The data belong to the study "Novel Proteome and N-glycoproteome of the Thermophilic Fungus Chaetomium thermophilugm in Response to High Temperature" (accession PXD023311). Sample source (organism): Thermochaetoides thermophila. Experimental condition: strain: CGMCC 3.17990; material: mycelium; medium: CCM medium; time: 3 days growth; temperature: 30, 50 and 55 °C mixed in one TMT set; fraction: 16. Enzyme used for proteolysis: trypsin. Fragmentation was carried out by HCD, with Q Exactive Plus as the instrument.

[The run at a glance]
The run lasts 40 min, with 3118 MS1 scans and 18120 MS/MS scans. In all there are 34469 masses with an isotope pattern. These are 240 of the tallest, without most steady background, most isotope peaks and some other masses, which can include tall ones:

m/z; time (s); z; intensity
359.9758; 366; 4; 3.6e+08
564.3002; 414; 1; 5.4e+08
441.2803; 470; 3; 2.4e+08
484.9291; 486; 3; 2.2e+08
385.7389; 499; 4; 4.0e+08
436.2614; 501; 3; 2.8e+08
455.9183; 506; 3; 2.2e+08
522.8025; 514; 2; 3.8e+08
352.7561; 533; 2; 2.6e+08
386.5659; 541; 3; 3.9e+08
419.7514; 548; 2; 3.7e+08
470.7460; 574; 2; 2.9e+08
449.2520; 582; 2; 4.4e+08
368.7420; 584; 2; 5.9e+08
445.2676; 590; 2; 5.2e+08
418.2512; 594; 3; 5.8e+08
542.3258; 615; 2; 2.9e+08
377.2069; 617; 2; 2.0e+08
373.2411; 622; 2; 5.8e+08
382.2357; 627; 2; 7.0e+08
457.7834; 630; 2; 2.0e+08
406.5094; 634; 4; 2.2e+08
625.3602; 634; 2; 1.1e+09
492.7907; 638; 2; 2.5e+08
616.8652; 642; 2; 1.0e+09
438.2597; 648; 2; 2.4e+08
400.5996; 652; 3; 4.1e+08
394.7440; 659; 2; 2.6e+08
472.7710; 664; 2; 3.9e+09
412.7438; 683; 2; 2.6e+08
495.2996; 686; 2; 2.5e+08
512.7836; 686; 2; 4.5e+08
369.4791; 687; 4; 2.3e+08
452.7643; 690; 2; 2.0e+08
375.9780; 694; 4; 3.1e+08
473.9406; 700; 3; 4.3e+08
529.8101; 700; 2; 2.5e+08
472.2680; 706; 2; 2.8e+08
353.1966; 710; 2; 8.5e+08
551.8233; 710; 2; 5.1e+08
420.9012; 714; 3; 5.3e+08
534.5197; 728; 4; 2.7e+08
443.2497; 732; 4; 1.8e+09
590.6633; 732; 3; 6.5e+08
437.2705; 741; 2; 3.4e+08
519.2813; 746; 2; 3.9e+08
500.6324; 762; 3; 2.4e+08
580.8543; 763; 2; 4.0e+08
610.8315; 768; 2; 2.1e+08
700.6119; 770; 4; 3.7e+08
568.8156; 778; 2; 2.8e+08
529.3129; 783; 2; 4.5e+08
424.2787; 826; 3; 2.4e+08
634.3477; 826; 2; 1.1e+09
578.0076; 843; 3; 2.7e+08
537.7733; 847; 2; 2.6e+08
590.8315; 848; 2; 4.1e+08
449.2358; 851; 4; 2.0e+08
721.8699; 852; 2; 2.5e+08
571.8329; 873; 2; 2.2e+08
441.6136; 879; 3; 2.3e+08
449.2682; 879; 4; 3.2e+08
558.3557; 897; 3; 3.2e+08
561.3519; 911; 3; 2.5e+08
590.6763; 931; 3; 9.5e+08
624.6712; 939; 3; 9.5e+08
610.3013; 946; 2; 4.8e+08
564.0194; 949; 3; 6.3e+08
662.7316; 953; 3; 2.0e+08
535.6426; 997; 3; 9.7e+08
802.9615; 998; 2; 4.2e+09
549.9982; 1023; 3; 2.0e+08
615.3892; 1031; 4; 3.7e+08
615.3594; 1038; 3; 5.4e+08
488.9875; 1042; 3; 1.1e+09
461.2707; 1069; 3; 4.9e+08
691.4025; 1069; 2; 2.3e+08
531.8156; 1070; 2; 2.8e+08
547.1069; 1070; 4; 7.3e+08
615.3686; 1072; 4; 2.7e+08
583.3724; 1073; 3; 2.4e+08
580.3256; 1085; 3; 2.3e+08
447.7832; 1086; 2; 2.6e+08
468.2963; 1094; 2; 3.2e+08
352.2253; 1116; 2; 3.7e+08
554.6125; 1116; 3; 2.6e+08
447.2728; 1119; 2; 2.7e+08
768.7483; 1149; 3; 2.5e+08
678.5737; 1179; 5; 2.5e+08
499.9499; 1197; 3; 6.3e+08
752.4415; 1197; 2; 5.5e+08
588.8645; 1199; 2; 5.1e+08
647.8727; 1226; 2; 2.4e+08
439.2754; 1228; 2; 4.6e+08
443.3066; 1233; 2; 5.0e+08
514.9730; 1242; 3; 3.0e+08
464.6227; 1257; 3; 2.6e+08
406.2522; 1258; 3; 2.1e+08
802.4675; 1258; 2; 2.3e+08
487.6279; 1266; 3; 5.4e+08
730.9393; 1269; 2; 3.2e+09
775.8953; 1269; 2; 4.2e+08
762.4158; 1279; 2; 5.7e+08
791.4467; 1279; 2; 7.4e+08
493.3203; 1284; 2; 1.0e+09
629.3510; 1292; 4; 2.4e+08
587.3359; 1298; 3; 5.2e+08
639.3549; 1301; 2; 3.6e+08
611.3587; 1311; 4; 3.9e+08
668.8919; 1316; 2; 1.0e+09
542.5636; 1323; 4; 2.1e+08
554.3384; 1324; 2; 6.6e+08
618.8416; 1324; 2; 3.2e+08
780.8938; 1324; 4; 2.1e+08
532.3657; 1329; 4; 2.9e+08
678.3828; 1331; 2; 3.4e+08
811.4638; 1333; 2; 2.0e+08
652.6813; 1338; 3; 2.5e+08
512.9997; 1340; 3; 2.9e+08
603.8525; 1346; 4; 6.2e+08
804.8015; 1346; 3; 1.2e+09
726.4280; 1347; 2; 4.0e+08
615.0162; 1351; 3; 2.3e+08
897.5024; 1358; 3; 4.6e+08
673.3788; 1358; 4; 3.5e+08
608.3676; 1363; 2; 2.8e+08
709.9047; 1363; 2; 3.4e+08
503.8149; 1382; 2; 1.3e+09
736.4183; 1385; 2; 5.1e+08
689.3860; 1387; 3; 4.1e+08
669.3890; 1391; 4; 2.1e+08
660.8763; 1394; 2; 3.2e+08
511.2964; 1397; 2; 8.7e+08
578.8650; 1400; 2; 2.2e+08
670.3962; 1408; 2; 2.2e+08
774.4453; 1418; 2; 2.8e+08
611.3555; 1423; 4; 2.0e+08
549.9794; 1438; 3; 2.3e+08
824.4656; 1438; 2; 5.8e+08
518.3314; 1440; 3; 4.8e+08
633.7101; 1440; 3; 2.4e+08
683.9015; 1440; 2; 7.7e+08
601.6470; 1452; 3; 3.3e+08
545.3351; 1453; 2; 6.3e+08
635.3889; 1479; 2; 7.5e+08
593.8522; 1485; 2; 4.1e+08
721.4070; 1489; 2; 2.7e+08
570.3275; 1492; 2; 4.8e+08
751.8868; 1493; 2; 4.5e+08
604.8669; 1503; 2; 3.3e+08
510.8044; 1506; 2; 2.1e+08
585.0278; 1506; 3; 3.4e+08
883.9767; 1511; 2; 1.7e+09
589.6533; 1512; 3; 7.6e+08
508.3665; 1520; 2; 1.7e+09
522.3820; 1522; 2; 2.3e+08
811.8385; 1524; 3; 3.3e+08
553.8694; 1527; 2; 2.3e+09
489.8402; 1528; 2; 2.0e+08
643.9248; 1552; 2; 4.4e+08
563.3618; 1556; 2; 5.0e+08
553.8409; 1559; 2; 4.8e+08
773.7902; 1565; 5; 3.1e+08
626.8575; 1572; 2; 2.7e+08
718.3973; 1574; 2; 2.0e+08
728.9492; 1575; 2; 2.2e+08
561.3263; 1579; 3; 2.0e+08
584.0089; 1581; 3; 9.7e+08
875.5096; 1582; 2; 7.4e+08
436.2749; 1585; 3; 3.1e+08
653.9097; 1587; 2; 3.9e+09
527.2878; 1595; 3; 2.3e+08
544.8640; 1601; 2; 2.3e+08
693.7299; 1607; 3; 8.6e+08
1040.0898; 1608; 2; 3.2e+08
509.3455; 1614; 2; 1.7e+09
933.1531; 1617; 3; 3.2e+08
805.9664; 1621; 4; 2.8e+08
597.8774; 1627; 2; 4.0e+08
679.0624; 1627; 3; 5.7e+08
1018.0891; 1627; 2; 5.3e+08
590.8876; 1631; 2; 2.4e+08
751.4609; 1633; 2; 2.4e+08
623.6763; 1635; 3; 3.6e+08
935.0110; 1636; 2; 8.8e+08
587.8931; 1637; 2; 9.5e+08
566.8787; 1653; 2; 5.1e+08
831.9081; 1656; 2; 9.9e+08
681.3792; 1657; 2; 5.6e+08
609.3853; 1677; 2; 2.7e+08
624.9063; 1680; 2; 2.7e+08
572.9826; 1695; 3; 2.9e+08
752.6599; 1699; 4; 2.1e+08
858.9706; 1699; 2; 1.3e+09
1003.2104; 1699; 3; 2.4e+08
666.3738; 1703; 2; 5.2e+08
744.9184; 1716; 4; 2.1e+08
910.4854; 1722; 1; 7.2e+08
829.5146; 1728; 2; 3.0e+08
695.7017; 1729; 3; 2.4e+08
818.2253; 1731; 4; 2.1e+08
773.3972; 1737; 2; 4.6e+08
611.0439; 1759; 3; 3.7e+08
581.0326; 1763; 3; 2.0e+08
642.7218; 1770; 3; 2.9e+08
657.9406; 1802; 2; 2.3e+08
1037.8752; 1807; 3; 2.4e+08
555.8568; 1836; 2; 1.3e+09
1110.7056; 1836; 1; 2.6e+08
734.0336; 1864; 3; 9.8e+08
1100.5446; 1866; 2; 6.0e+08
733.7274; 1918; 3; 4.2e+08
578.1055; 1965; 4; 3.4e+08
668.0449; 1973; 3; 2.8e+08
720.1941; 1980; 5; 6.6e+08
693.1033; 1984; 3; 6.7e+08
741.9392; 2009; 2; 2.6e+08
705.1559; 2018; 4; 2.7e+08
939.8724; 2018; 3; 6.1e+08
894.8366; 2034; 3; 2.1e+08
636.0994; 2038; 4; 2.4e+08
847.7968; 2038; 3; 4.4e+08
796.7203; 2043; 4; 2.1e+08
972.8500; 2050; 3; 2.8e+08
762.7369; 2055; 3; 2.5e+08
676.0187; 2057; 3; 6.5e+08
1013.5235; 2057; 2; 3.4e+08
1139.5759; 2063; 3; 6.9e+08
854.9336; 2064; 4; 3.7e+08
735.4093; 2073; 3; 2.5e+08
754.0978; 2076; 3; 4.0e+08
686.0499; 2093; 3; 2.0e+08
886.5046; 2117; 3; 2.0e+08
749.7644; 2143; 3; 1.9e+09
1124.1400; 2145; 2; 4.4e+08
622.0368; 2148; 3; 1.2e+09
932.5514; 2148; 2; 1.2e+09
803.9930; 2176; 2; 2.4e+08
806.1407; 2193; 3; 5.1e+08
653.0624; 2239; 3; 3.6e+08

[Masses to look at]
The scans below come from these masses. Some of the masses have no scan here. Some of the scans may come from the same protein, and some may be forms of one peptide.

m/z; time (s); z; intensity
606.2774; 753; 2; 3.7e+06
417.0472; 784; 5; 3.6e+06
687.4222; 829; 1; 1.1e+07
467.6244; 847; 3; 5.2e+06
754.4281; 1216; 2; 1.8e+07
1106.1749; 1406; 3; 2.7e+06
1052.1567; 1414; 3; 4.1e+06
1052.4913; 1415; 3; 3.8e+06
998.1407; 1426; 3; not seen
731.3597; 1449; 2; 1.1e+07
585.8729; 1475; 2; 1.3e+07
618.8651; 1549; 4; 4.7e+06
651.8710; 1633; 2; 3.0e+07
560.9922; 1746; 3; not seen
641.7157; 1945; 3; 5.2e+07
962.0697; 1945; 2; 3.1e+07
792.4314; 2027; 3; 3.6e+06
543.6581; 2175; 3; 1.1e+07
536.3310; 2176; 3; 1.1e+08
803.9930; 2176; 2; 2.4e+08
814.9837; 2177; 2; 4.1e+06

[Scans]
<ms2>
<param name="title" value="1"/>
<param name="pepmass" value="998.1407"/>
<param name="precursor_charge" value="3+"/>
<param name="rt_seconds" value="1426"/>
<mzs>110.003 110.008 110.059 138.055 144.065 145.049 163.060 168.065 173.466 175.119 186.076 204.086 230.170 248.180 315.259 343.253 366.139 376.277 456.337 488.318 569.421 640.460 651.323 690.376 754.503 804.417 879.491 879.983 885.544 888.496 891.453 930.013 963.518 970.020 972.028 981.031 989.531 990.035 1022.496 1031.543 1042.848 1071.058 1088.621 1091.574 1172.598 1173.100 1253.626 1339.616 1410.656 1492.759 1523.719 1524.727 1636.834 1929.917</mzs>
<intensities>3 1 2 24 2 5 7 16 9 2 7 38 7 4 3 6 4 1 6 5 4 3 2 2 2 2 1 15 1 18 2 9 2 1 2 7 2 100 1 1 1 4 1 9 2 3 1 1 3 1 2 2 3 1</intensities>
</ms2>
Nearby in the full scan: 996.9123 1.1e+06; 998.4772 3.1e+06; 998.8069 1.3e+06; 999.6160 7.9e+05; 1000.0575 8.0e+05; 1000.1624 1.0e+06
Hits:
1. [TMT6plex]-IIIAN[Glycan:HexNAc2Hex5]MSNSDLVTR | fairly confident, 90%
Ion assignments: 175.119 [y_1]; 488.318 [y_4]; 690.376 [y_6]; 804.417 [y_7]; 891.453 [y_8]; 1022.496 [y_9]; 343.253 [b_1]; 456.337 [b_2]; 569.421 [b_3]; 640.460 [b_4]; 754.503 [b_5]; 885.544 [b_6]; 315.259 [a_1]; 138.055 [ox HexNAc fragment]; 144.065 [ox HexNAc fragment]; 168.065 [ox HexNAc-2H2O]; 186.076 [ox HexNAc-H2O]; 204.086 [ox HexNAc]; 366.139 [ox HexHexNAc]; 888.496 [Y0 2+]; 990.035 [Y1 2+]; 1091.574 [Y2 2+]; 1172.598 [Y3 2+]; 1253.626 [Y4 2+]; 230.170 [tag ion]; 1173.100 [Y3 2+ M+1]

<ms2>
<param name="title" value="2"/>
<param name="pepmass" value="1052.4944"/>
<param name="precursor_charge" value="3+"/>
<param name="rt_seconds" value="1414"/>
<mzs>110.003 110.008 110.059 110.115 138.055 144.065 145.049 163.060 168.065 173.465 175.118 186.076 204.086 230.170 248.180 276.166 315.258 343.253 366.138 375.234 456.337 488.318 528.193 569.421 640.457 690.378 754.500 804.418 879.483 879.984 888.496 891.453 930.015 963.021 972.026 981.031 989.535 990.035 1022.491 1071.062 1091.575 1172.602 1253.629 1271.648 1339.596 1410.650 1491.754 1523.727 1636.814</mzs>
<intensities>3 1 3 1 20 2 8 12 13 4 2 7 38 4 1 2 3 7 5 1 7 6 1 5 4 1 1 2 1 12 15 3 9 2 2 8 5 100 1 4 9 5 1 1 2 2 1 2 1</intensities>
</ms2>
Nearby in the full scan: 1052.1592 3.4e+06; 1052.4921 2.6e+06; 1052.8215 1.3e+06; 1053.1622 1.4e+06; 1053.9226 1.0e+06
Hits:
1. [TMT6plex]-IIIAN[Glycan:HexNAc2Hex6]MSNSDLVTR isolated at M+1 | fairly confident, 90%
Ion assignments: 175.118 [y_1]; 276.166 [y_2]; 375.234 [y_3]; 488.318 [y_4]; 690.378 [y_6]; 804.418 [y_7]; 891.453 [y_8]; 1022.491 [y_9]; 343.253 [b_1]; 456.337 [b_2]; 569.421 [b_3]; 640.457 [b_4]; 754.500 [b_5]; 1271.648 [b_10-NH3]; 315.258 [a_1]; 138.055 [ox HexNAc fragment]; 144.065 [ox HexNAc fragment]; 168.065 [ox HexNAc-2H2O]; 186.076 [ox HexNAc-H2O]; 204.086 [ox HexNAc]; 366.138 [ox HexHexNAc]; 528.193 [ox Hex2HexNAc]; 888.496 [Y0 2+]; 990.035 [Y1 2+]; 1091.575 [Y2 2+]; 1172.602 [Y3 2+]; 1253.629 [Y4 2+]; 230.170 [tag ion]

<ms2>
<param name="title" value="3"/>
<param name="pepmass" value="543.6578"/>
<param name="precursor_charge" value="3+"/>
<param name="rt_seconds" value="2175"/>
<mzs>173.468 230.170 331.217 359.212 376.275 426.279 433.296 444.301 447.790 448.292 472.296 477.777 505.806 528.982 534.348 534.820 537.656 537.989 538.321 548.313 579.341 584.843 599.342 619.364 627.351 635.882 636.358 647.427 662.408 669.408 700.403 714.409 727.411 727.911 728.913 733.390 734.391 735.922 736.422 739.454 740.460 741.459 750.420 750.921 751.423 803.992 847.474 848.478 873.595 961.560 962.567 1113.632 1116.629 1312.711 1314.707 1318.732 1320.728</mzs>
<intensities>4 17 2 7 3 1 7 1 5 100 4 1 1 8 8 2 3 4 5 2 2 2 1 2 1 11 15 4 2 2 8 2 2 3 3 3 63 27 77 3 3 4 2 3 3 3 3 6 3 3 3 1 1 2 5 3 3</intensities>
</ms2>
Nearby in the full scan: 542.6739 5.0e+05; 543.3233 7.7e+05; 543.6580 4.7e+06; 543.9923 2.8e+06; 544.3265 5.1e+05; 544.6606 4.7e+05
Hits: no peptide assigned

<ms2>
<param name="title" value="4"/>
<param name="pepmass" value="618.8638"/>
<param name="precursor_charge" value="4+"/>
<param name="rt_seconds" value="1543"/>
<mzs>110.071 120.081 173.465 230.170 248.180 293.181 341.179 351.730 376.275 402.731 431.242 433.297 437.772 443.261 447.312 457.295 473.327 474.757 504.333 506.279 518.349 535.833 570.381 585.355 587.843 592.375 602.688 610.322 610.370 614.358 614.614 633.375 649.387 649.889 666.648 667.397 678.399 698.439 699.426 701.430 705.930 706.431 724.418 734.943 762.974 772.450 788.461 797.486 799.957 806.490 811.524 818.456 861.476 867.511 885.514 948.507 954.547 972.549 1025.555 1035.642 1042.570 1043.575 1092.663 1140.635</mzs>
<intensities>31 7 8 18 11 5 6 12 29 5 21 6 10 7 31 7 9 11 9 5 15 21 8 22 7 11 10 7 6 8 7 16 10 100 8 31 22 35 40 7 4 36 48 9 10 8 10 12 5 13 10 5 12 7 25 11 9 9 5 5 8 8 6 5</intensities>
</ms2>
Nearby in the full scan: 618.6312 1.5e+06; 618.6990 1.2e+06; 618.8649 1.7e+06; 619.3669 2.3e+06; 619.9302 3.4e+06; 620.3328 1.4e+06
Hits:
1. [TMT6plex]-K[TMT6plex]DTAPVIDLLSH[Carbamidomethyl]GYAK[TMT6plex] | leaning, 65%
2. something unlisted | doubtful, 35%
Ion assignments: 376.275 [y_1]; 447.312 [y_2]; 610.370 [y_3]; 667.397 [y_4]; 861.476 [y_5]; 431.242 [y_5 2+]; 948.507 [y_6]; 474.757 [y_6 2+]; 587.843 [y_8 2+]; 799.957 [y_12 2+]; 351.730 [b_2 2+]; 437.772 [b_4 2+]; 535.833 [b_6 2+]; 592.375 [b_7 2+]; 649.889 [b_8 2+]; 706.431 [b_9 2+]; 762.974 [b_10 2+]; 806.490 [b_11 2+]; 602.688 [b_12 3+]; 649.387 [y_4-H2O]; 1043.575 [y_7-H2O]; 797.486 [b_11-H2O 2+]; 614.358 [prec-H2O 4+]; 614.614 [prec-NH3 4+]; 110.071 [Imm-H]; 230.170 [tag ion]

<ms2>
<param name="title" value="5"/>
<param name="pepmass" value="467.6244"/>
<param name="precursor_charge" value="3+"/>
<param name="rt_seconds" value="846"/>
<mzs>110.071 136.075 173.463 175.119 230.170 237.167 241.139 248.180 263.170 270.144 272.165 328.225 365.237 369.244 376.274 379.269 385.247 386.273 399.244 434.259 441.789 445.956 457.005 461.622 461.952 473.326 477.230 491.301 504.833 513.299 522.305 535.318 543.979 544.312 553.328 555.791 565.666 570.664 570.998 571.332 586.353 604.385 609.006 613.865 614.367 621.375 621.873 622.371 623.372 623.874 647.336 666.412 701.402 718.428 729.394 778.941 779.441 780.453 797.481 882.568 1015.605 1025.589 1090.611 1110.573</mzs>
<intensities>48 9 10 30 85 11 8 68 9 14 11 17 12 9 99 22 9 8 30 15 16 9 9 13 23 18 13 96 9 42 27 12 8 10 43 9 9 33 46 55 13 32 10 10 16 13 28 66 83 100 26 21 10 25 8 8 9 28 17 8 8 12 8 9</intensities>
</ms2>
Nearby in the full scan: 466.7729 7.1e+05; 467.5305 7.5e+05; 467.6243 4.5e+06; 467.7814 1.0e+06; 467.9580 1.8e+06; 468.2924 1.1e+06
Hits:
1. [TMT6plex]-RPSINIDK[TMT6plex] | confident, 99%
Ion assignments: 376.274 [y_1]; 491.301 [y_2]; 604.385 [y_3]; 718.428 [y_4]; 1015.605 [y_7]; 386.273 [b_1]; 797.481 [b_5]; 399.244 [b_5 2+]; 1025.589 [b_7]; 513.299 [b_7 2+]; 701.402 [y_4-NH3]; 553.328 [b_3-NH3]; 666.412 [b_4-NH3]; 780.453 [b_5-NH3]; 461.622 [prec-H2O 3+]; 461.952 [prec-NH3 3+]; 230.170 [tag ion]

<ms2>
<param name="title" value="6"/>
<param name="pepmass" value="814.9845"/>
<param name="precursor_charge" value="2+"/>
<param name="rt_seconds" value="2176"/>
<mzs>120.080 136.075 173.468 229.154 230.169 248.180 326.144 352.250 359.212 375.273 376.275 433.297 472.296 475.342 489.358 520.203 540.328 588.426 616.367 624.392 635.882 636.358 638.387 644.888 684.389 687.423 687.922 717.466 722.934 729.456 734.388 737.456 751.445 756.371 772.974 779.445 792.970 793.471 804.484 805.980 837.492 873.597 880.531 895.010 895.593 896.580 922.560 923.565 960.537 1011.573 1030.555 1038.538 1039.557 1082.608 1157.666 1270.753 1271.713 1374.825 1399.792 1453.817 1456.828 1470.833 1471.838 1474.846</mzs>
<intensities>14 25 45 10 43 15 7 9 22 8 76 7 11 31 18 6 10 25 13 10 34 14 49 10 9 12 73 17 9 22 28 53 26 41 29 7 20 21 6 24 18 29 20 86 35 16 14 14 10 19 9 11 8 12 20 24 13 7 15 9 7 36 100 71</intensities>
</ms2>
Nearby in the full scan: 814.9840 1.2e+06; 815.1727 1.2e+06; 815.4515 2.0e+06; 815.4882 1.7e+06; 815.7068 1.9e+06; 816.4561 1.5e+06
Hits:
1. [TMT6plex]-ELFDLLLTGK[TMT6plex], carrying a sodium ion in place of a proton (+21.982 Da) at an undetermined site | fairly confident, 90%
Ion assignments: 376.275 [y_1]; 433.297 [y_2]; 873.597 [y_6]; 1157.666 [y_8]; 1270.753 [y_9]; 635.882 [y_9 2+]; 359.212 [b_1]; 472.296 [b_2]; 756.371 [b_4]; 805.980 [prec-H2O 2+]; 120.080 [Imm-F]; 230.169 [tag ion]

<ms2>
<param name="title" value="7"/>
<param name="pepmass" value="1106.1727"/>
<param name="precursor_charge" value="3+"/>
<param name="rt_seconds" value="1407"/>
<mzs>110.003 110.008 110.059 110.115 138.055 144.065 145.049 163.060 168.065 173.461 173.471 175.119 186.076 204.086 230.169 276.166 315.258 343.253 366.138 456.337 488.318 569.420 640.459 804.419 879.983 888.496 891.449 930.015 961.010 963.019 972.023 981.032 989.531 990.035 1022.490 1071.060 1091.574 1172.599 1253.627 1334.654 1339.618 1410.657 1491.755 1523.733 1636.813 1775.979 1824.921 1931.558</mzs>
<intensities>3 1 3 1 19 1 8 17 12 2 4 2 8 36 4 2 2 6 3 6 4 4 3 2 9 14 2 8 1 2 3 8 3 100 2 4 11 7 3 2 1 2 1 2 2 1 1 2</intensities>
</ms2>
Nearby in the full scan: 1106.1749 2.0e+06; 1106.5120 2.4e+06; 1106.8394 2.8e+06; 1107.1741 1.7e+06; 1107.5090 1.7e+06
Hits:
1. [TMT6plex]-IIIAN[Glycan:HexNAc2Hex7]MSNSDLVTR | fairly confident, 90%
Ion assignments: 175.119 [y_1]; 276.166 [y_2]; 488.318 [y_4]; 804.419 [y_7]; 891.449 [y_8]; 1022.490 [y_9]; 343.253 [b_1]; 456.337 [b_2]; 569.420 [b_3]; 640.459 [b_4]; 315.258 [a_1]; 138.055 [ox HexNAc fragment]; 144.065 [ox HexNAc fragment]; 168.065 [ox HexNAc-2H2O]; 186.076 [ox HexNAc-H2O]; 204.086 [ox HexNAc]; 366.138 [ox HexHexNAc]; 888.496 [Y0 2+]; 990.035 [Y1 2+]; 1091.574 [Y2 2+]; 1172.599 [Y3 2+]; 1253.627 [Y4 2+]; 1334.654 [Y5 2+]; 1775.979 [Y0]; 230.169 [tag ion]

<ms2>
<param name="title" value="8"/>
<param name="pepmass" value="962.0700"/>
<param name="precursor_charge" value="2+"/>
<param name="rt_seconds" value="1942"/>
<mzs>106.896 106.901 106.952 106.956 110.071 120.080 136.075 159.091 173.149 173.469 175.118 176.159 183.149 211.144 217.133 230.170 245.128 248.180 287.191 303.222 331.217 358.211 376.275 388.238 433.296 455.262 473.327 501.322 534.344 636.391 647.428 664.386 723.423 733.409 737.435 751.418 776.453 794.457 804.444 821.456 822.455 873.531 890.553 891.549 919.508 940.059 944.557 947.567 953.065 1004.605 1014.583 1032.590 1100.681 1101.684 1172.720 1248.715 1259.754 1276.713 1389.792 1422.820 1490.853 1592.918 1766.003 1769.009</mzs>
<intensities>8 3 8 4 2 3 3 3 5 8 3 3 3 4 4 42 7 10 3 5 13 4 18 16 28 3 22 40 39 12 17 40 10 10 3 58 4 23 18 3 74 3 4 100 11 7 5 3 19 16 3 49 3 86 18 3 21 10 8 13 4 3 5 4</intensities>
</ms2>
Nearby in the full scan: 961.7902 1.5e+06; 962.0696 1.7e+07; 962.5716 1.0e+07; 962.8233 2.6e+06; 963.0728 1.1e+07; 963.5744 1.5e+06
Hits:
1. [TMT6plex]-TGLYSAPLPFITGK[TMT6plex] | confident, 99%
Ion assignments: 376.275 [y_1]; 433.296 [y_2]; 534.344 [y_3]; 647.428 [y_4]; 891.549 [y_6]; 1101.684 [y_8]; 1172.720 [y_9]; 1259.754 [y_10]; 1422.820 [y_11]; 1592.918 [y_13]; 331.217 [b_1]; 388.238 [b_2]; 501.322 [b_3]; 664.386 [b_4]; 751.418 [b_5]; 822.455 [b_6]; 919.508 [b_7]; 1032.590 [b_8]; 1276.713 [b_10]; 1389.792 [b_11]; 1490.853 [b_12]; 873.531 [y_6-H2O]; 733.409 [b_5-H2O]; 804.444 [b_6-H2O]; 1014.583 [b_8-H2O]; 303.222 [a_1]; 473.327 [a_3]; 636.391 [a_4]; 723.423 [a_5]; 794.457 [a_6]; 1248.715 [a_10]; 953.065 [prec-H2O 2+]; 183.149 [PL-CO internal]; 211.144 [PL internal]; 217.133 [PF-CO internal]; 245.128 [PF internal]; 358.211 [LPF internal]; 455.262 [PLPF internal]; 120.080 [Imm-F]; 136.075 [Imm-Y]; 230.170 [tag ion]

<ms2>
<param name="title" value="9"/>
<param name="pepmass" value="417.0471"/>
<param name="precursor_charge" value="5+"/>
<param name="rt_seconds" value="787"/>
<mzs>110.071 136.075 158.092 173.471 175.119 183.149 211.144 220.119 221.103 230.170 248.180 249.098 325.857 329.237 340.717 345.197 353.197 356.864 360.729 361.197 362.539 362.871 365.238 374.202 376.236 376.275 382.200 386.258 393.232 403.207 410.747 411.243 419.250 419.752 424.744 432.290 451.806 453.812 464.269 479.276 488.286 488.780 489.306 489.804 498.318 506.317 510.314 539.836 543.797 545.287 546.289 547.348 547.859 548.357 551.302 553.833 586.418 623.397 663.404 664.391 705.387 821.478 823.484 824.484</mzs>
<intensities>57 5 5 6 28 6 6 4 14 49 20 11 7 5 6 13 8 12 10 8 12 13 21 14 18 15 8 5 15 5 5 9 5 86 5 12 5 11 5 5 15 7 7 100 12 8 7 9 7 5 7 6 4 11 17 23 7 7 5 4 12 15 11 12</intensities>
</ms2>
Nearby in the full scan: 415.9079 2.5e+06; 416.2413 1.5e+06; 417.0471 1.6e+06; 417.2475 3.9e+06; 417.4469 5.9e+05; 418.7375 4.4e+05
Hits: not identified

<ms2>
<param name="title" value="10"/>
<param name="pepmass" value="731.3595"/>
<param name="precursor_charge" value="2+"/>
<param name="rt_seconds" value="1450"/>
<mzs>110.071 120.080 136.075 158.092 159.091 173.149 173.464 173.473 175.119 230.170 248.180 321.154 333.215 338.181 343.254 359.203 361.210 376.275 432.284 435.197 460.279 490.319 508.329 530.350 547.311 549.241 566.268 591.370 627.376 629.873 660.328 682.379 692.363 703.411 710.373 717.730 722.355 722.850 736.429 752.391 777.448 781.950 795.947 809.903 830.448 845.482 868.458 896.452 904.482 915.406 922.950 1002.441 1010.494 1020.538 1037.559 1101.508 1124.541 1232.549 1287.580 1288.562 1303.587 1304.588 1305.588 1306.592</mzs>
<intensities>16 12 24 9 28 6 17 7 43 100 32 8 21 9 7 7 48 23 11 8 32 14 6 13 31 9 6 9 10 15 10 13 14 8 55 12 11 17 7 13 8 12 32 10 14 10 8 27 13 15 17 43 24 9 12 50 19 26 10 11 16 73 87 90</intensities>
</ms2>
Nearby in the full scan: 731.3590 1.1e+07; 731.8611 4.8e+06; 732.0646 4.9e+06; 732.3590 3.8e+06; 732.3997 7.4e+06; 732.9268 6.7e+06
Hits:
1. [TMT6plex]-MVSYWNNYR | confident, 99%
Ion assignments: 175.119 [y_1]; 338.181 [y_2]; 566.268 [y_4]; 915.406 [y_6]; 1002.441 [y_7]; 1101.508 [y_8]; 361.210 [b_1]; 460.279 [b_2]; 547.311 [b_3]; 710.373 [b_4]; 896.452 [b_5]; 1010.494 [b_6]; 1124.541 [b_7]; 158.092 [y_1-NH3]; 321.154 [y_2-NH3]; 435.197 [y_3-NH3]; 549.241 [y_4-NH3]; 692.363 [b_4-H2O]; 333.215 [a_1]; 432.284 [a_2]; 682.379 [a_4]; 868.458 [a_5]; 722.355 [prec-H2O 2+]; 722.850 [prec-NH3 2+]; 136.075 [Imm-Y]; 159.091 [Imm-W]; 230.170 [tag ion]

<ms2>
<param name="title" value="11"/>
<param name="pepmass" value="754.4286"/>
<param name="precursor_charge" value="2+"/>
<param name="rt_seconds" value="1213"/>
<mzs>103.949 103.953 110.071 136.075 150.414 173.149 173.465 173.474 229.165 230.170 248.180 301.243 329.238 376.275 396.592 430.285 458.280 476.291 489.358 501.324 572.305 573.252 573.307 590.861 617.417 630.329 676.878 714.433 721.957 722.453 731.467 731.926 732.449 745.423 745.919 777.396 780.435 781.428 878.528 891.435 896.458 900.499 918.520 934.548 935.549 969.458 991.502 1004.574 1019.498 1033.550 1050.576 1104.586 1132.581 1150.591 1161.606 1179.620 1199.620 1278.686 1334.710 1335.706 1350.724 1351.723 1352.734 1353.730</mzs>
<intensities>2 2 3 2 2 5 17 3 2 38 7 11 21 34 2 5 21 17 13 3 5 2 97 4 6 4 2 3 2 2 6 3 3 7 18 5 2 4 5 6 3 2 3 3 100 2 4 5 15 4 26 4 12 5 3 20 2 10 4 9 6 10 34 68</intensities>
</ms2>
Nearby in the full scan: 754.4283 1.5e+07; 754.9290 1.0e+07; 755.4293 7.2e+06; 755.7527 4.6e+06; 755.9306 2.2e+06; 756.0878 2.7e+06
Hits:
1. [TMT6plex]-VEN[Deamidated]GFNQIK[TMT6plex] | confident, 99%
Ion assignments: 376.275 [y_1]; 489.358 [y_2]; 617.417 [y_3]; 878.528 [y_5]; 935.549 [y_6]; 1050.576 [y_7]; 1179.620 [y_8]; 329.238 [b_1]; 458.280 [b_2]; 573.307 [b_3]; 630.329 [b_4]; 777.396 [b_5]; 891.435 [b_6]; 1019.498 [b_7]; 1132.581 [b_8]; 714.433 [y_4-NH3]; 918.520 [y_6-NH3]; 1033.550 [y_7-NH3]; 1161.606 [y_8-H2O]; 301.243 [a_1]; 430.285 [a_2]; 991.502 [a_7]; 1104.586 [a_8]; 745.423 [prec-H2O 2+]; 745.919 [prec-NH3 2+]; 230.170 [tag ion]

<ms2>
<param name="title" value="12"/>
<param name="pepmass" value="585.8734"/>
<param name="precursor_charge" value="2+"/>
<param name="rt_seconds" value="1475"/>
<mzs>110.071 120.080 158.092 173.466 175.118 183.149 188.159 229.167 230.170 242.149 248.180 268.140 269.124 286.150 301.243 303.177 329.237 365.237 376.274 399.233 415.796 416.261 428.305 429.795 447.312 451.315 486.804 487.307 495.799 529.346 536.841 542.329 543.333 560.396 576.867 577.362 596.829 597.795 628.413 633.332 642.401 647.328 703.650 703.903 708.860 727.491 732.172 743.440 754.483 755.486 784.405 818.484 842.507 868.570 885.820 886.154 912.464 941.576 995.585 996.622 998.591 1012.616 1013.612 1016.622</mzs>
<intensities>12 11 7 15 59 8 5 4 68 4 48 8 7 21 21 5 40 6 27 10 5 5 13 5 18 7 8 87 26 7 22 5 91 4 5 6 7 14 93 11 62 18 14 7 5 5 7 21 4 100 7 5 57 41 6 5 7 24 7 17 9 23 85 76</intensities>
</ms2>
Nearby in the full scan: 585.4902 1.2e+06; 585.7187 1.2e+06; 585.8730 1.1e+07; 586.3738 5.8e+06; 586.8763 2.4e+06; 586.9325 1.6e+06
Hits:
1. [TMT6plex]-VVDVLIQR | confident, 99%
Ion assignments: 175.118 [y_1]; 303.177 [y_2]; 416.261 [y_3]; 529.346 [y_4]; 628.413 [y_5]; 743.440 [y_6]; 842.507 [y_7]; 329.237 [b_1]; 428.305 [b_2]; 543.333 [b_3]; 642.401 [b_4]; 755.486 [b_5]; 868.570 [b_6]; 996.622 [b_7]; 158.092 [y_1-NH3]; 286.150 [y_2-NH3]; 399.233 [y_3-NH3]; 301.243 [a_1]; 727.491 [a_5]; 576.867 [prec-H2O 2+]; 577.362 [prec-NH3 2+]; 242.149 [IQ internal]; 230.170 [tag ion]

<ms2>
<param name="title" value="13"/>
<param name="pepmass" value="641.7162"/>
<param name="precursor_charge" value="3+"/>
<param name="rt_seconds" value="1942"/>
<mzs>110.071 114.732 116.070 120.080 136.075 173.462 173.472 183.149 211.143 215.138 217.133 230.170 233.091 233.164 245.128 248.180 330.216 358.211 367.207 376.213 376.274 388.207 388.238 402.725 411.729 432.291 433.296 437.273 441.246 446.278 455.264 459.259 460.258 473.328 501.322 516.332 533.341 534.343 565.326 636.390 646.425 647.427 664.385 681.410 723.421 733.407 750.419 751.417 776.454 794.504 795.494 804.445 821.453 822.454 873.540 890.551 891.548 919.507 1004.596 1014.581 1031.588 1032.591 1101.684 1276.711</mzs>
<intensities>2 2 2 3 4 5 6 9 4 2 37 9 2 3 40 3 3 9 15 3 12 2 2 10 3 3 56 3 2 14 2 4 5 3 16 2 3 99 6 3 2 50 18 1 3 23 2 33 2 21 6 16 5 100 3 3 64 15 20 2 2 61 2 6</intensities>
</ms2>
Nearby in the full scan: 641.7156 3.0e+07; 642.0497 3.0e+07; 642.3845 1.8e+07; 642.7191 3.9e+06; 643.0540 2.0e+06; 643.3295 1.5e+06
Same neutral mass as scan 8, at another charge and at about the same time. The peaks in common include scan 8's b_8, b_10, y_1, y_2, y_3, y_4, y_6 and y_8.
Hits:
1. [TMT6plex]-TGLYSAPLPFITGK[TMT6plex] | confident, 99%
Ion assignments: 376.274 [y_1]; 433.296 [y_2]; 534.343 [y_3]; 647.427 [y_4]; 891.548 [y_6]; 446.278 [y_6 2+]; 1101.684 [y_8]; 388.238 [b_2]; 501.322 [b_3]; 664.385 [b_4]; 751.417 [b_5]; 822.454 [b_6]; 919.507 [b_7]; 1032.591 [b_8]; 1276.711 [b_10]; 516.332 [y_3-H2O]; 873.540 [y_6-H2O]; 437.273 [y_6-H2O 2+]; 733.407 [b_5-H2O]; 804.445 [b_6-H2O]; 1014.581 [b_8-H2O]; 473.328 [a_3]; 636.390 [a_4]; 723.421 [a_5]; 1004.596 [a_8]; 183.149 [PL-CO internal]; 211.143 [PL internal]; 215.138 [IT internal]; 217.133 [PF-CO internal]; 245.128 [PF internal]; 358.211 [LPF internal]; 455.264 [PLPF internal]; 459.259 [PFIT internal]; 120.080 [Imm-F]; 136.075 [Imm-Y]; 230.170 [tag ion]

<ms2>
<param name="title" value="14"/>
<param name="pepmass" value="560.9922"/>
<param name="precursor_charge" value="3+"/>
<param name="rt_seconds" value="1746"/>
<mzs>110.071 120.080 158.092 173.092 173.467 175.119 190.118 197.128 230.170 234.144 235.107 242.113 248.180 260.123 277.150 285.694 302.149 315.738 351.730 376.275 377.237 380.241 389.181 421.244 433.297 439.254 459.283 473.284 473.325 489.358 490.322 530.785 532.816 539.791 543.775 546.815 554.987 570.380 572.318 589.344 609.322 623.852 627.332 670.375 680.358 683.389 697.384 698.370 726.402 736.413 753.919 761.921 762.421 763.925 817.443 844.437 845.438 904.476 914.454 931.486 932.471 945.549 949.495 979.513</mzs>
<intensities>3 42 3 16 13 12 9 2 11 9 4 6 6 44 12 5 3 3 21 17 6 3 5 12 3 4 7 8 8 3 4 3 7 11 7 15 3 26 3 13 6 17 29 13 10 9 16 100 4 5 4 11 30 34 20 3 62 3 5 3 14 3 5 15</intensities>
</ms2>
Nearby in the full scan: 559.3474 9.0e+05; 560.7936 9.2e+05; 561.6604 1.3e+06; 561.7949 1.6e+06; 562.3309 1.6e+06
Hits:
1. [TMT6plex]-K[TMT6plex]DGWFPGFLR | confident, 99%
Ion assignments: 175.119 [y_1]; 589.344 [y_5]; 736.413 [y_6]; 979.513 [y_8]; 351.730 [b_2 2+]; 380.241 [b_3 2+]; 945.549 [b_4]; 473.284 [b_4 2+]; 546.815 [b_5 2+]; 623.852 [b_7 2+]; 697.384 [b_8 2+]; 158.092 [y_1-NH3]; 572.318 [y_5-NH3]; 554.987 [prec-H2O 3+]; 302.149 [FPG internal]; 120.080 [Imm-F]; 230.170 [tag ion]

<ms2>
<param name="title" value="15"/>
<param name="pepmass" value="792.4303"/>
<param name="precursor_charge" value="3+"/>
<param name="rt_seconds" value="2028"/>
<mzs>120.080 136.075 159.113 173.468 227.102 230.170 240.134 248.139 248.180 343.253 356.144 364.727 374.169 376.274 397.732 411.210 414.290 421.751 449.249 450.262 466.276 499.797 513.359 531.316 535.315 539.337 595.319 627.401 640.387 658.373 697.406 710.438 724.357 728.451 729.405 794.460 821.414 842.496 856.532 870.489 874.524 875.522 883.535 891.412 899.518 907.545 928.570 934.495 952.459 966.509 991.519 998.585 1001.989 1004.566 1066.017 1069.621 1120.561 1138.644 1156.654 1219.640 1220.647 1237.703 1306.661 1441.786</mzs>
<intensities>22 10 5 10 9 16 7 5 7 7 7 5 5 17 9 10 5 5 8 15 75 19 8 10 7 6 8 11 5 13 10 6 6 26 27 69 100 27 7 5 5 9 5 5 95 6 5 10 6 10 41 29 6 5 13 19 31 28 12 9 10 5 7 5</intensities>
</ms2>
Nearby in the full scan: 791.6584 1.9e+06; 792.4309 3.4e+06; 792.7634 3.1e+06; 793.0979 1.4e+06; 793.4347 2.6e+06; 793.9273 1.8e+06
Hits:
1. [TMT6plex]-LWEALGVASVEGLPEEPPPR | confident, 99%
Ion assignments: 466.276 [y_4]; 595.319 [y_5]; 724.357 [y_6]; 821.414 [y_7]; 411.210 [y_7 2+]; 934.495 [y_8]; 991.519 [y_9]; 1120.561 [y_10]; 1306.661 [y_12]; 343.253 [b_1]; 658.373 [b_3]; 729.405 [b_4]; 842.496 [b_5]; 899.518 [b_6]; 998.585 [b_7]; 1069.621 [b_8]; 1156.654 [b_9]; 1441.786 [b_12]; 449.249 [y_4-NH3]; 1138.644 [b_9-H2O]; 1237.703 [b_10-H2O]; 227.102 [PE internal]; 356.144 [PEE internal]; 230.170 [tag ion]

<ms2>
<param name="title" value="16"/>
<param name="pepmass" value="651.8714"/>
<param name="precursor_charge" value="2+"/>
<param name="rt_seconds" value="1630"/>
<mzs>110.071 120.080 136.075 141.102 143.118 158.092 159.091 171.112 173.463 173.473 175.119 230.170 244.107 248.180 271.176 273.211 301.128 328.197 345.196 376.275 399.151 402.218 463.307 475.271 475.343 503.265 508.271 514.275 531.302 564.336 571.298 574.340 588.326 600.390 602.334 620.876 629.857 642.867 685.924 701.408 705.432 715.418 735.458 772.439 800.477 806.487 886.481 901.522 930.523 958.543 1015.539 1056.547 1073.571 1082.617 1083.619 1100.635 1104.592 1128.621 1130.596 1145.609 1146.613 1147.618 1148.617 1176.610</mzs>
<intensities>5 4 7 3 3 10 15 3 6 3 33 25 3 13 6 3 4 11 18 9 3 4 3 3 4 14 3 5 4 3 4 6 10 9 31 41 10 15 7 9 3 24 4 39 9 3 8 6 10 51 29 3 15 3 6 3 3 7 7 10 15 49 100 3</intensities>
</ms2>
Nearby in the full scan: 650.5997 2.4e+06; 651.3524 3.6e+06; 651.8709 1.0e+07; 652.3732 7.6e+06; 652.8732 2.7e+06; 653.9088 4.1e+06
Hits:
1. [TMT6plex]-DGTVLGWGLR | confident, 99%
Ion assignments: 175.119 [y_1]; 531.302 [y_4]; 588.326 [y_5]; 701.408 [y_6]; 800.477 [y_7]; 901.522 [y_8]; 958.543 [y_9]; 345.196 [b_1]; 402.218 [b_2]; 503.265 [b_3]; 602.334 [b_4]; 715.418 [b_5]; 772.439 [b_6]; 1015.539 [b_8]; 1128.621 [b_9]; 158.092 [y_1-NH3]; 271.176 [y_2-NH3]; 328.197 [y_3-NH3]; 514.275 [y_4-NH3]; 571.298 [y_5-NH3]; 475.271 [a_3]; 574.340 [a_4]; 1100.635 [a_9]; 642.867 [prec-H2O 2+]; 143.118 [LG-CO internal]; 171.112 [LG internal]; 244.107 [GW internal]; 301.128 [GWG internal]; 159.091 [Imm-W]; 230.170 [tag ion]

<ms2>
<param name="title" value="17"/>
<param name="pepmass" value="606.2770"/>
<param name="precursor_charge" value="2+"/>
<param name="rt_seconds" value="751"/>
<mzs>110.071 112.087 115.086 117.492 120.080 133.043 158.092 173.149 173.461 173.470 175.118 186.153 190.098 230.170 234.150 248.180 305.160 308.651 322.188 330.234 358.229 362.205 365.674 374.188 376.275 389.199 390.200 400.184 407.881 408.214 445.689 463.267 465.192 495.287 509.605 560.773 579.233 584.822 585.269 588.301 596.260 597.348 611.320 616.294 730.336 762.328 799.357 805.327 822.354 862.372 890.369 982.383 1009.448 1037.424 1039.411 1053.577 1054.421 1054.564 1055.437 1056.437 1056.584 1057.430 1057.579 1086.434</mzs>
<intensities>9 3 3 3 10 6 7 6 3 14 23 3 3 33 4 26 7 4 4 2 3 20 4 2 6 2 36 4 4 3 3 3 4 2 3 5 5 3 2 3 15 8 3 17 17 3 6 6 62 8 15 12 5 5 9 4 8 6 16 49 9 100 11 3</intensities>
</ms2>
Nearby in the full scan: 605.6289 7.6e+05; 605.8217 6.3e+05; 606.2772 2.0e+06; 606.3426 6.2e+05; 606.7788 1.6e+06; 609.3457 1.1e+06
Hits:
1. [TMT6plex]-C[Carbamidomethyl]PENC[Carbamidomethyl]FR | confident, 98%
Ion assignments: 175.118 [y_1]; 322.188 [y_2]; 596.260 [y_4]; 822.354 [y_6]; 390.200 [b_1]; 616.294 [b_3]; 730.336 [b_4]; 890.369 [b_5]; 158.092 [y_1-NH3]; 305.160 [y_2-NH3]; 465.192 [y_3-NH3]; 579.233 [y_4-NH3]; 805.327 [y_6-NH3]; 362.205 [a_1]; 588.301 [a_3]; 862.372 [a_5]; 112.087 [Imm-R-NH3]; 120.080 [Imm-F]; 133.043 [Imm-C(cam)]; 230.170 [tag ion]

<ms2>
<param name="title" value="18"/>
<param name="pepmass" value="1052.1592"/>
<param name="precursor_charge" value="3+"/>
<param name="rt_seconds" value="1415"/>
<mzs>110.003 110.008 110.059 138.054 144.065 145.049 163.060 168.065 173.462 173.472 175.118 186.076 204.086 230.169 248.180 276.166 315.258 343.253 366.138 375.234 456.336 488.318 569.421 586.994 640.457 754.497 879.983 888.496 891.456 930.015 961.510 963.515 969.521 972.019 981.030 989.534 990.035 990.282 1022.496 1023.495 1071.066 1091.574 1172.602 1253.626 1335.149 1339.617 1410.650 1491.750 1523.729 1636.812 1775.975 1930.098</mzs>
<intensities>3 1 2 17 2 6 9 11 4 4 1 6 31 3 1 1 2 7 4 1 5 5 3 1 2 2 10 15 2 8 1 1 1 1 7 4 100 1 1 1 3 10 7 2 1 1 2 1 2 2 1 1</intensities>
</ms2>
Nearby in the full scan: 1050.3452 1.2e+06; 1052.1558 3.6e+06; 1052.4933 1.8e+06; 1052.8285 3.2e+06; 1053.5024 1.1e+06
Hits:
1. [TMT6plex]-IIIAN[Glycan:HexNAc2Hex6]MSNSDLVTR | fairly confident, 90%
Ion assignments: 175.118 [y_1]; 276.166 [y_2]; 375.234 [y_3]; 488.318 [y_4]; 891.456 [y_8]; 1022.496 [y_9]; 343.253 [b_1]; 456.336 [b_2]; 569.421 [b_3]; 640.457 [b_4]; 754.497 [b_5]; 315.258 [a_1]; 138.054 [ox HexNAc fragment]; 144.065 [ox HexNAc fragment]; 168.065 [ox HexNAc-2H2O]; 186.076 [ox HexNAc-H2O]; 204.086 [ox HexNAc]; 366.138 [ox HexHexNAc]; 888.496 [Y0 2+]; 990.035 [Y1 2+]; 1091.574 [Y2 2+]; 1172.602 [Y3 2+]; 1253.626 [Y4 2+]; 1775.975 [Y0]; 230.169 [tag ion]; 1023.495 [y_9 M+1]

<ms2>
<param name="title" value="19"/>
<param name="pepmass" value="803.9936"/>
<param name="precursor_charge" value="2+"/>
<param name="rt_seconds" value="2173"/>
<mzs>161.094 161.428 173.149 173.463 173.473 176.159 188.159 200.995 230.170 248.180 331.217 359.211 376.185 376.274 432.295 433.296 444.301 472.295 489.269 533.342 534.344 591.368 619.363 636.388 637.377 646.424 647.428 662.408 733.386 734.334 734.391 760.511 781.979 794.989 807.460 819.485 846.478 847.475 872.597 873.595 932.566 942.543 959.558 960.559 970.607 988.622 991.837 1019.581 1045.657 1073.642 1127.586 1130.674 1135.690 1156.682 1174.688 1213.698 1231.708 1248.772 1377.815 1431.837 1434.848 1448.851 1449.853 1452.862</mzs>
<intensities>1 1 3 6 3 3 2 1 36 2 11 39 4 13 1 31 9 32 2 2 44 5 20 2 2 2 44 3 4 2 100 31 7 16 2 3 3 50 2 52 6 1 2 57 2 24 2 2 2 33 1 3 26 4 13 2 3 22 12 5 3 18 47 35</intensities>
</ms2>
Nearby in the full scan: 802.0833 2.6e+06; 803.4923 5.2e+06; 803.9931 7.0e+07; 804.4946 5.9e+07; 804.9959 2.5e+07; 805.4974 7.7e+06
Relative to scan 6, the neutral mass is about 21.98 Da lighter. Shared peaks include that scan's b_1, b_2, y_1, y_2 and y_6. Moved by the same mass: scan 6's b_4 to 734.391, y_8 to 1135.690, y_9 to 1248.772.
Hits:
1. [TMT6plex]-ELFDLLLTGK[TMT6plex] | confident, 99%
Ion assignments: 376.274 [y_1]; 433.296 [y_2]; 534.344 [y_3]; 647.428 [y_4]; 760.511 [y_5]; 873.595 [y_6]; 988.622 [y_7]; 1135.690 [y_8]; 1248.772 [y_9]; 359.211 [b_1]; 472.295 [b_2]; 619.363 [b_3]; 734.391 [b_4]; 847.475 [b_5]; 960.559 [b_6]; 1073.642 [b_7]; 1174.688 [b_8]; 1231.708 [b_9]; 970.607 [y_7-H2O]; 942.543 [b_6-H2O]; 1156.682 [b_8-H2O]; 1213.698 [b_9-H2O]; 331.217 [a_1]; 444.301 [a_2]; 591.368 [a_3]; 819.485 [a_5]; 932.566 [a_6]; 794.989 [prec-H2O 2+]; 376.185 [LFD internal]; 489.269 [LFDL internal]; 230.170 [tag ion]

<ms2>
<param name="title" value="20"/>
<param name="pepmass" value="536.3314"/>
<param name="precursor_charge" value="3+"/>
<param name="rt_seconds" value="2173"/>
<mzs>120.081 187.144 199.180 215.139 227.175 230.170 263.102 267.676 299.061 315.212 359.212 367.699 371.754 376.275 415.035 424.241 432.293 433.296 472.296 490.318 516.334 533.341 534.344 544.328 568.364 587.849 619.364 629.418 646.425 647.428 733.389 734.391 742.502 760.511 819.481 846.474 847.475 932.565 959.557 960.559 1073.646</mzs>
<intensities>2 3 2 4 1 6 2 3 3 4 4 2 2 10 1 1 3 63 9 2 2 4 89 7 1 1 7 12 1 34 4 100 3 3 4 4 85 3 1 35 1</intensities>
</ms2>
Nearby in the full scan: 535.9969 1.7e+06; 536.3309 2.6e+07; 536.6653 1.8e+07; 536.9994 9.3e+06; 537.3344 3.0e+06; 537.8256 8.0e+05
Same neutral mass as scan 19, in a different charge state and at about the same time. Recurring here: that scan's b_5, b_6, b_7, y_1, y_2, y_3, y_4 and y_5.
Hits:
1. [TMT6plex]-ELFDLLLTGK[TMT6plex] | confident, 99%
Ion assignments: 376.275 [y_1]; 433.296 [y_2]; 534.344 [y_3]; 267.676 [y_3 2+]; 647.428 [y_4]; 760.511 [y_5]; 359.212 [b_1]; 472.296 [b_2]; 619.364 [b_3]; 734.391 [b_4]; 847.475 [b_5]; 960.559 [b_6]; 1073.646 [b_7]; 516.334 [y_3-H2O]; 629.418 [y_4-H2O]; 315.212 [y_4-H2O 2+]; 742.502 [y_5-H2O]; 371.754 [y_5-H2O 2+]; 819.481 [a_5]; 932.565 [a_6]; 187.144 [LT-CO internal]; 199.180 [LL-CO internal]; 215.139 [LT internal]; 227.175 [LL internal]; 263.102 [FD internal]; 120.081 [Imm-F]; 230.170 [tag ion]

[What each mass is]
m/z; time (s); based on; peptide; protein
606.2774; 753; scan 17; [TMT6plex]-C[Carbamidomethyl]PENC[Carbamidomethyl]FR; Pyrroloquinoline quinone-dependent pyranose dehydrogenase beta-propeller domain-containing protein (G0SEP0)
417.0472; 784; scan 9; unlabelled; -
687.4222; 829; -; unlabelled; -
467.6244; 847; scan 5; [TMT6plex]-RPSINIDK[TMT6plex]; Large ribosomal subunit protein uL15 (G0SGT6)
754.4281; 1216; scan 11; [TMT6plex]-VEN[Deamidated]GFNQIK[TMT6plex]; Pyrroloquinoline quinone-dependent pyranose dehydrogenase beta-propeller domain-containing protein (G0SEP0)
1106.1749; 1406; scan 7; [TMT6plex]-IIIAN[Glycan:HexNAc2Hex7]MSNSDLVTR; Pyrroloquinoline quinone-dependent pyranose dehydrogenase beta-propeller domain-containing protein (G0SEP0)
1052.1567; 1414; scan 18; [TMT6plex]-IIIAN[Glycan:HexNAc2Hex6]MSNSDLVTR; Pyrroloquinoline quinone-dependent pyranose dehydrogenase beta-propeller domain-containing protein (G0SEP0)
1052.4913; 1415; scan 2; [TMT6plex]-IIIAN[Glycan:HexNAc2Hex6]MSNSDLVTR isolated at M+1; Pyrroloquinoline quinone-dependent pyranose dehydrogenase beta-propeller domain-containing protein (G0SEP0)
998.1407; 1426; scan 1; [TMT6plex]-IIIAN[Glycan:HexNAc2Hex5]MSNSDLVTR; Pyrroloquinoline quinone-dependent pyranose dehydrogenase beta-propeller domain-containing protein (G0SEP0)
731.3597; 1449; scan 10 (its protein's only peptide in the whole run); [TMT6plex]-MVSYWNNYR; Metalloprotease MEP1-like protein (G0SEK4) (rests on one peptide)
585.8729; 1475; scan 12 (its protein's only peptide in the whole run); [TMT6plex]-VVDVLIQR; Geranylgeranyl pyrophosphate synthetase (GGPP synthetase)-like protein (G0SDD1) (rests on one peptide)
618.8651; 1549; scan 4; [TMT6plex]-K[TMT6plex]DTAPVIDLLSH[Carbamidomethyl]GYAK[TMT6plex] (uncertain); Large ribosomal subunit protein uL15 (G0SGT6), if the peptide is right
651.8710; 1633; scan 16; [TMT6plex]-DGTVLGWGLR; Pyrroloquinoline quinone-dependent pyranose dehydrogenase beta-propeller domain-containing protein (G0SEP0)
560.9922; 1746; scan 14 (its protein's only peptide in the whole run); [TMT6plex]-K[TMT6plex]DGWFPGFLR; Acyltransferase 3 domain-containing protein (G0S7C9) (rests on one peptide)
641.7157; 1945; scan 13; [TMT6plex]-TGLYSAPLPFITGK[TMT6plex]; Probable quinone oxidoreductase (G0S805)
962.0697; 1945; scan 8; [TMT6plex]-TGLYSAPLPFITGK[TMT6plex]; Probable quinone oxidoreductase (G0S805)
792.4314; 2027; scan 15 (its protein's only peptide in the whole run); [TMT6plex]-LWEALGVASVEGLPEEPPPR; Sulfite reductase [NADPH] subunit beta (G0S4A2) (rests on one peptide)
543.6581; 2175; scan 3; unlabelled; -
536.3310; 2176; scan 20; [TMT6plex]-ELFDLLLTGK[TMT6plex]; Probable quinone oxidoreductase (G0S805)
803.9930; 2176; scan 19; [TMT6plex]-ELFDLLLTGK[TMT6plex]; Probable quinone oxidoreductase (G0S805)
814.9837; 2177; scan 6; [TMT6plex]-ELFDLLLTGK[TMT6plex] with a sodium ion in place of a proton (+21.982 Da); the site is not settled; Probable quinone oxidoreductase (G0S805)

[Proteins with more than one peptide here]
- Scans 1, 2, 7, 11, 16, 17 and 18: 4 peptides of Pyrroloquinoline quinone-dependent pyranose dehydrogenase beta-propeller domain-containing protein (CTHT_0064430, G0SEP0, Chaetomium thermophilum). These scans cover residues 138-151, 180-188, 209-218 and 395-401 of its 467 residues.
- Scans 6, 8, 13, 19 and 20: 2 peptides of Probable quinone oxidoreductase (CTHT_0037650, G0S805, Chaetomium thermophilum). These scans cover residues 56-69 and 297-306 of its 340 residues.